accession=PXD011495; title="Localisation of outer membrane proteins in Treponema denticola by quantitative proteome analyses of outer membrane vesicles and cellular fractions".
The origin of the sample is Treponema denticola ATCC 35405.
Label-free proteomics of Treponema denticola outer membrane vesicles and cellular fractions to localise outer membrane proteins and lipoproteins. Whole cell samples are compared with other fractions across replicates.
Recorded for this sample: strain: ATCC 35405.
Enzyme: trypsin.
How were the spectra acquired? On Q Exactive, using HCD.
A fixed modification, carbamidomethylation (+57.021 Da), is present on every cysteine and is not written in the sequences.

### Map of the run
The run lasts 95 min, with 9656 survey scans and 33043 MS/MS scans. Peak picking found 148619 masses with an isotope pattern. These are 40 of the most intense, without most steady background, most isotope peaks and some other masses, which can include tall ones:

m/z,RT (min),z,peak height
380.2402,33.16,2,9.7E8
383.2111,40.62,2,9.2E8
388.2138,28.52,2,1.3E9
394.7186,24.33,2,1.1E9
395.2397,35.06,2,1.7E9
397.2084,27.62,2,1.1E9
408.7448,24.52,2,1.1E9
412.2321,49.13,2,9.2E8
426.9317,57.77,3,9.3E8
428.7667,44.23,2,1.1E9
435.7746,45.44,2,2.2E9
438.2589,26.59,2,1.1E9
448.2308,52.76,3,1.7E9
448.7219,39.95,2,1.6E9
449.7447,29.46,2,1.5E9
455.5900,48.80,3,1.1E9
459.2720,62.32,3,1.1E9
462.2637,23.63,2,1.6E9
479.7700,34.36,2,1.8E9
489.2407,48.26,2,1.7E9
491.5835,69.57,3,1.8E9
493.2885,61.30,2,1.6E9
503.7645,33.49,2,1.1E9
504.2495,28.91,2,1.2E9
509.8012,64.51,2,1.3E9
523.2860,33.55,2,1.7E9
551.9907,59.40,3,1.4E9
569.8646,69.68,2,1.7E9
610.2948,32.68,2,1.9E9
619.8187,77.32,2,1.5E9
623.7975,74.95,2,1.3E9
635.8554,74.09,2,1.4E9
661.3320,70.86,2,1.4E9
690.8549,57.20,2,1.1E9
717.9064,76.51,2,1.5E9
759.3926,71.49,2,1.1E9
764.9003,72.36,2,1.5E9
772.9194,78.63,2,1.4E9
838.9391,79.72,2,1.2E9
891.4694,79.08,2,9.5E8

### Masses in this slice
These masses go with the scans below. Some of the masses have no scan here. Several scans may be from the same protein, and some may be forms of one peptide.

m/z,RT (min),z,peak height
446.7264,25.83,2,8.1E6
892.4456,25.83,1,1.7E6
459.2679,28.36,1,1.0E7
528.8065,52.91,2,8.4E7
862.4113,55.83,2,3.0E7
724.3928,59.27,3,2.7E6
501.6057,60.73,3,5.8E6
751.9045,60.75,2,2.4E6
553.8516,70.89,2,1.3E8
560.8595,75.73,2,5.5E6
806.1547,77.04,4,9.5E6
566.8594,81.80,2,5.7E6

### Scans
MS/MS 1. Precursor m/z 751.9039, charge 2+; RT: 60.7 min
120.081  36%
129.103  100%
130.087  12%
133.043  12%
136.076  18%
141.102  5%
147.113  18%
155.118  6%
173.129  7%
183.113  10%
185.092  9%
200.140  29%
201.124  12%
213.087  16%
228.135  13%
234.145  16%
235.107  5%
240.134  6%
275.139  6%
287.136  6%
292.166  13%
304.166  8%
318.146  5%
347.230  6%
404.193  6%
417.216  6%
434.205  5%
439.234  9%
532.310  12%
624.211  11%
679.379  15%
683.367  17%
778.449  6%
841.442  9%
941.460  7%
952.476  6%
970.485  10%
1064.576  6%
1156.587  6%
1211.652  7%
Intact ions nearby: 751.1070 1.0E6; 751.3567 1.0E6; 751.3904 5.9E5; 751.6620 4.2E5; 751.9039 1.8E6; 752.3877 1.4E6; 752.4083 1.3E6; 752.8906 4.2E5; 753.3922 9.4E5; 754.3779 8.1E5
Assignments: 147.113 [y1 +K] | 234.145 [y2 +S] | 347.230 [y3 +I] | 532.310 [y6 +GGA] | 679.379 [y7 +F] | 778.449 [y8 +V] | 1064.576 [y11 +TNA] | 1211.652 [y12 +F] | 292.166 [b2 +YK] | 439.234 [b3 +F] | 1156.587 [b11] | 129.103 [y1-H2O] | 130.087 [y1-NH3] | 275.139 [b2-NH3] | 287.136 [internal TNA] | 304.166 [internal VFG] | 434.205 [internal FTNA] | 120.081 [imm(F)] | 136.076 [imm(Y)]
Top candidate: YKFTNAVFGGAISK
How sure: confident, 99%
Competing matches: -

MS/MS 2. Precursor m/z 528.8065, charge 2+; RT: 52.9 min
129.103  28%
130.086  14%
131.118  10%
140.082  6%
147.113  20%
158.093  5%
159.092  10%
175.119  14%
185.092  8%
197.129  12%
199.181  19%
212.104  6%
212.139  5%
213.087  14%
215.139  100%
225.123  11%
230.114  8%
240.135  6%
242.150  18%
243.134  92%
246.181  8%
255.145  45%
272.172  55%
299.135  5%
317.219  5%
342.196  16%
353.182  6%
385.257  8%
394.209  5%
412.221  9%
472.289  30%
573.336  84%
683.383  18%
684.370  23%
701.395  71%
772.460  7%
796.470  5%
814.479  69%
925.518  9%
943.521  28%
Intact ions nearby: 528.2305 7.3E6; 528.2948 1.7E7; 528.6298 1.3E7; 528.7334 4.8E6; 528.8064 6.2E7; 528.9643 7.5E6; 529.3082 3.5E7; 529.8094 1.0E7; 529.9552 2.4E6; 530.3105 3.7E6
Assignments: 175.119 [y1 +R] | 272.172 [y2 +P] | 385.257 [y3 +I] | 472.289 [y4 +S] | 573.336 [y5 +T] | 701.395 [y6 +Q] | 814.479 [y7 +I] | 943.521 [y8 +E] | 243.134 [b2 +IE] | 158.093 [y1-NH3] | 255.145 [y2-NH3] | 683.383 [y6-H2O] | 684.370 [y6-NH3] | 342.196 [y6-H2O++] | 796.470 [y7-H2O] | 925.518 [y8-H2O] | 225.123 [b2-H2O] | 215.139 [a2] | 212.104 [internal QT-H2O] | 230.114 [internal QT] | 242.150 [internal IQ]
Top candidate: IEIQTSIPR
How sure: confident, 99%
Competing matches: -

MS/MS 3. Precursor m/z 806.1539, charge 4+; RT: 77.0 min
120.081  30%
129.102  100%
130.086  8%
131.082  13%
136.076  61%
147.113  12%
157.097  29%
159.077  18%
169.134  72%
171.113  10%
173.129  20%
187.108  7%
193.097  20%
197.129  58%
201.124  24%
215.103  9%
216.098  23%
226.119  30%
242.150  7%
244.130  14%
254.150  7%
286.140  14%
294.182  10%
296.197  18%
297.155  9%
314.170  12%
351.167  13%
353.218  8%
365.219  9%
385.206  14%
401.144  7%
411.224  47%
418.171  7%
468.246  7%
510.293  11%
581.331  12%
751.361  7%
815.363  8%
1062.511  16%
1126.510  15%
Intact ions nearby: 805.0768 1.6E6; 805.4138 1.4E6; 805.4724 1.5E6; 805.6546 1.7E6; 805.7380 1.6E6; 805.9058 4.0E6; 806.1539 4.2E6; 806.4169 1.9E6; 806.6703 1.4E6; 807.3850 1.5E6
Assignments: 147.113 [y1 +K] | 294.182 [y2 +F] | 365.219 [y3 +A] | 815.363 [y7] | 1126.510 [y10 +PVD] | 157.097 [b2 +GV] | 244.130 [b3 +S] | 130.086 [y1-NH3] | 751.361 [y7-CH4SO] | 1062.511 [y10-CH4SO] | 226.119 [b3-H2O] | 297.155 [b4-H2O] | 129.102 [a2] | 131.082 [internal SA-CO] | 159.077 [internal SA] | 169.134 [internal PV-CO] | 171.113 [internal VA] | 173.129 [internal VT-CO] | 187.108 [internal VS] | 197.129 [internal PV] | 201.124 [internal VT] | 215.103 [internal VD] | 216.098 [internal SAG] | 286.140 [internal DVA] | 296.197 [internal PVV] | 314.170 [internal VVD] | 385.206 [internal VDVA] | 411.224 [internal PVVD] | 510.293 [internal PVVDV] | 581.331 [internal PVVDVA] | 120.081 [imm(F)] | 136.076 [imm(Y)]
Top candidate: GVSAGYPVVDVAVTVLDGKEHPVDSSEM[+15.9949]AFK selected as M+2
How sure: possible, 60%
Competing matches: something else [possible, 40%]

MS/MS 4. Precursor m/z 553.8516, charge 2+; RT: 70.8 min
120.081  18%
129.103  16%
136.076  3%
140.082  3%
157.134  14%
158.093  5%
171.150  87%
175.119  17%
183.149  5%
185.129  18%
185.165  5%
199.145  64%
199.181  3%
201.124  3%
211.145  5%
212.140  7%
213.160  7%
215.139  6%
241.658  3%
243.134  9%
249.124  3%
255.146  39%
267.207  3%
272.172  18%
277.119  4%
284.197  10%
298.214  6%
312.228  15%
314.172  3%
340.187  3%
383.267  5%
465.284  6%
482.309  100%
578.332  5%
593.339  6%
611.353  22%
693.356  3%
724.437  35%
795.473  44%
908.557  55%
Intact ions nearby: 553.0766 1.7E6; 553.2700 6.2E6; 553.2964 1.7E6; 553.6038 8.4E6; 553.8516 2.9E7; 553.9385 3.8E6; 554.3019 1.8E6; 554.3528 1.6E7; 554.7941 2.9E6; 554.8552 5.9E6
Assignments: 175.119 [y1 +R] | 272.172 [y2 +P] | 482.309 [y4 +PL] | 611.353 [y5 +E] | 724.437 [y6 +I] | 795.473 [y7 +A] | 908.557 [y8 +L] | 199.145 [b2 +VV] | 312.228 [b3 +L] | 383.267 [b4 +A] | 158.093 [y1-NH3] | 255.146 [y2-NH3] | 465.284 [y4-NH3] | 593.339 [y5-H2O] | 171.150 [a2] | 157.134 [internal LA-CO] | 183.149 [internal PL-CO] | 185.129 [internal LA] | 185.165 [internal VL-CO] | 211.145 [internal PL] | 213.160 [internal VL] | 215.139 [internal IE-CO] | 243.134 [internal IE] | 284.197 [internal VLA] | 298.214 [internal LAI] | 314.172 [internal AIE] | 340.187 [internal IEP]
Top candidate: VVLAIEPLPR
How sure: confident, 99%
Competing matches: -

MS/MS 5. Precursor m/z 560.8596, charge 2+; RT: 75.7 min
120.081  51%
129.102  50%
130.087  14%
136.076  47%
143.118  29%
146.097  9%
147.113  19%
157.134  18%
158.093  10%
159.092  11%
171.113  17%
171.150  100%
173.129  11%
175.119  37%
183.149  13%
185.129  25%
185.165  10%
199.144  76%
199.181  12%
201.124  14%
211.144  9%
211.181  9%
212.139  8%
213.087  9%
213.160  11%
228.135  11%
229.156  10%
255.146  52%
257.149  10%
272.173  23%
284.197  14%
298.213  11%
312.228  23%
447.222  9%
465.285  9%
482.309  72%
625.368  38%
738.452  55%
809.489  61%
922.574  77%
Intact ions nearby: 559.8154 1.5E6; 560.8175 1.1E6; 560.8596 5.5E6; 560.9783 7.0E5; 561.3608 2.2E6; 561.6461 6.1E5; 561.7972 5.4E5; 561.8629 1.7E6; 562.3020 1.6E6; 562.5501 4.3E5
Compared with scan 4, the neutral mass is about 14.02 Da heavier. Shared peaks include that scan's b2, b3, y1, y2 and y4. Moved by the same mass: scan 4's y5 to 625.368, y6 to 738.452, y7 to 809.489, y8 to 922.574.
Assignments: 175.119 [y1 +R] | 272.173 [y2 +P] | 482.309 [y4 +PL] | 625.368 [y5 +E[+14.0157]] | 738.452 [y6 +I] | 809.489 [y7 +A] | 922.574 [y8 +L] | 199.144 [b2 +VV] | 312.228 [b3 +L] | 158.093 [y1-NH3] | 255.146 [y2-NH3] | 465.285 [y4-NH3] | 171.150 [a2] | 157.134 [internal LA-CO] | 183.149 [internal PL-CO] | 185.129 [internal LA] | 185.165 [internal VL-CO] | 211.144 [internal PL] | 213.160 [internal VL] | 229.156 [internal IE[+14.0157]-CO] | 257.149 [internal IE[+14.0157]] | 284.197 [internal VLA] | 298.213 [internal LAI]
Top candidate: VVLAIE[+14.0157]PLPR
How sure: probable, 90%
Competing matches: -

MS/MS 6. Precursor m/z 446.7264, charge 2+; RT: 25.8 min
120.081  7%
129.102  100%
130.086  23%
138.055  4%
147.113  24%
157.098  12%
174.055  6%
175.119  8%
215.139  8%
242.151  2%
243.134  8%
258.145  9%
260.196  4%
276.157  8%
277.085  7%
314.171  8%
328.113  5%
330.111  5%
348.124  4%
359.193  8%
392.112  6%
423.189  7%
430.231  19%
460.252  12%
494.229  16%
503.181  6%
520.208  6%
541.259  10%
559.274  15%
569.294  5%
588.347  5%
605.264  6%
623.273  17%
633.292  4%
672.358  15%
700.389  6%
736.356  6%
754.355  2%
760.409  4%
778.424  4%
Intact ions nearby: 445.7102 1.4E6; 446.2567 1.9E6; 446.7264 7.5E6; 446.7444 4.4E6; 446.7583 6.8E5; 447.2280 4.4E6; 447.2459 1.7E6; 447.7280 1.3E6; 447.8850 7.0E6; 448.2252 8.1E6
Assignments: 147.113 [y1 +K] | 276.157 [y2 +E] | 423.189 [y3 +M[+15.9949]] | 494.229 [y4 +A] | 623.273 [y5 +E] | 736.356 [y6 +I] | 157.098 [b2 +GV] | 130.086 [y1-NH3] | 258.145 [y2-H2O] | 359.193 [y3-CH4SO] | 430.231 [y4-CH4SO] | 559.274 [y5-CH4SO] | 605.264 [y5-H2O] | 672.358 [y6-CH4SO] | 129.102 [a2] | 215.139 [internal IE-CO] | 243.134 [internal IE] | 277.085 [internal M[+15.9949]E] | 314.171 [internal IEA] | 330.111 [internal EAM[+15.9949]-H2O] | 348.124 [internal EAM[+15.9949]]
Top candidate: GVIEAM[+15.9949]EK
How sure: confident, 99%
Competing matches: -

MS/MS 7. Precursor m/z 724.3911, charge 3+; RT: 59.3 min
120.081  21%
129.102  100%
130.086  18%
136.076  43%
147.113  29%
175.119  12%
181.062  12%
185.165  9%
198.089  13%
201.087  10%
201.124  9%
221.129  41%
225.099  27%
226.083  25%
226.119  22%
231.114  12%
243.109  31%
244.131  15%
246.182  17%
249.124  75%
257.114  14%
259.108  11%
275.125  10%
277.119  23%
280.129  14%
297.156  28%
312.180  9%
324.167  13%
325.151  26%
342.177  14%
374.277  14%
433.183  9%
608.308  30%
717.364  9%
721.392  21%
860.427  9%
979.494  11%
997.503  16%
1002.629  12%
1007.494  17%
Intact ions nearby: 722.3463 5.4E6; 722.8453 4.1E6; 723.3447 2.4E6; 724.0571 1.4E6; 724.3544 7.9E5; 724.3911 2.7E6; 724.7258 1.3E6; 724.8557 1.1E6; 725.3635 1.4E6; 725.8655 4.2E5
Assignments: 147.113 [y1 +K] | 246.182 [y2 +V] | 374.277 [y3 +K] | 1002.629 [y9] | 243.109 [b2 +QN] | 342.177 [b3 +V] | 129.102 [y1-H2O] | 130.086 [y1-NH3] | 225.099 [b2-H2O] | 226.083 [b2-NH3] | 324.167 [b3-H2O] | 325.151 [b3-NH3]
Top candidate: QNVLSGM[+15.9949]GDLHTSIVLDKVK selected as M+1
How sure: probable, 85%
Competing matches: something else [unlikely, 15%]

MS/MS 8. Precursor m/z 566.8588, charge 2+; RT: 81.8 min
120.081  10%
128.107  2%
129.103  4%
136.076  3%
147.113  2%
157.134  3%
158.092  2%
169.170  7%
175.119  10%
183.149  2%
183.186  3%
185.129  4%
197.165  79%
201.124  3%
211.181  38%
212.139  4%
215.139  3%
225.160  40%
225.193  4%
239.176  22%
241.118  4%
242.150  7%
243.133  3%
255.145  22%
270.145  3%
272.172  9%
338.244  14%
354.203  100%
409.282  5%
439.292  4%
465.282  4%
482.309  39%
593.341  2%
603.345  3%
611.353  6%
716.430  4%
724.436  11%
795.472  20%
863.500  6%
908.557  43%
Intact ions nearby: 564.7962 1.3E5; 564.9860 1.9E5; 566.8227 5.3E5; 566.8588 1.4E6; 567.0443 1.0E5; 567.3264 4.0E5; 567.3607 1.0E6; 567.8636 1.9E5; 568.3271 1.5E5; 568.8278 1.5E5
Against scan 4, the neutral mass is about 26.01 Da heavier. Shared peaks include that scan's y1, y2, y4, y5, y6, y7 and y8. Shifted by that mass: scan 4's b2 to 225.160, b3 to 338.244, b4 to 409.282.
Assignments: 175.119 [y1 +R] | 272.172 [y2 +P] | 482.309 [y4 +PL] | 611.353 [y5 +E] | 724.436 [y6 +I] | 795.472 [y7 +A] | 908.557 [y8 +L] | 225.160 [b2 +[+26.0157]-VV] | 338.244 [b3 +L] | 409.282 [b4 +A] | 158.092 [y1-NH3] | 255.145 [y2-NH3] | 465.282 [y4-NH3] | 593.341 [y5-H2O] | 197.165 [a2] | 157.134 [internal LA-CO] | 185.129 [internal LA] | 215.139 [internal IE-CO] | 243.133 [internal IE]
Top candidate: [+26.0157]-VVLAIEPLPR
How sure: probable, 85%
Competing matches: something else [unlikely, 15%]

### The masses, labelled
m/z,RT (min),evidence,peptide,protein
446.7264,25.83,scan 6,GVIEAM[+15.9949]EK,Elongation factor G (Q73P52)
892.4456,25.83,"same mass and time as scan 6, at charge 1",GVIEAM[+15.9949]EK,Elongation factor G (Q73P52)
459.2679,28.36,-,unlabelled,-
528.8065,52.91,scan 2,IEIQTSIPR,Elongation factor G (Q73P52)
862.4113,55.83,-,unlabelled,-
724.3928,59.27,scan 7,QNVLSGM[+15.9949]GDLHTSIVLDKVK selected as M+1,Elongation factor G (Q73P52)
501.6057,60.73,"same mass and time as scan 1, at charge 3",YKFTNAVFGGAISK,Elongation factor G (Q73P52)
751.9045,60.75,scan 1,YKFTNAVFGGAISK,Elongation factor G (Q73P52)
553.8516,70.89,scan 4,VVLAIEPLPR,Elongation factor G (Q73P52)
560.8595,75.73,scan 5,VVLAIE[+14.0157]PLPR,Elongation factor G (Q73P52)
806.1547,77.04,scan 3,GVSAGYPVVDVAVTVLDGKEHPVDSSEM[+15.9949]AFK selected as M+2 (uncertain),"Elongation factor G (Q73P52), if the peptide is right"
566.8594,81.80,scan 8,[+26.0157]-VVLAIEPLPR,Elongation factor G (Q73P52)

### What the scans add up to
- Scans 1, 2, 4, 5, 6, 7 and 8: 5 peptides of Elongation factor G (TDE_0947, Q73P52). These scans cover residues 439-458, 463-471, 501-510, 514-527 and 536-543 of its 692 residues. Scan 3 may belong here too.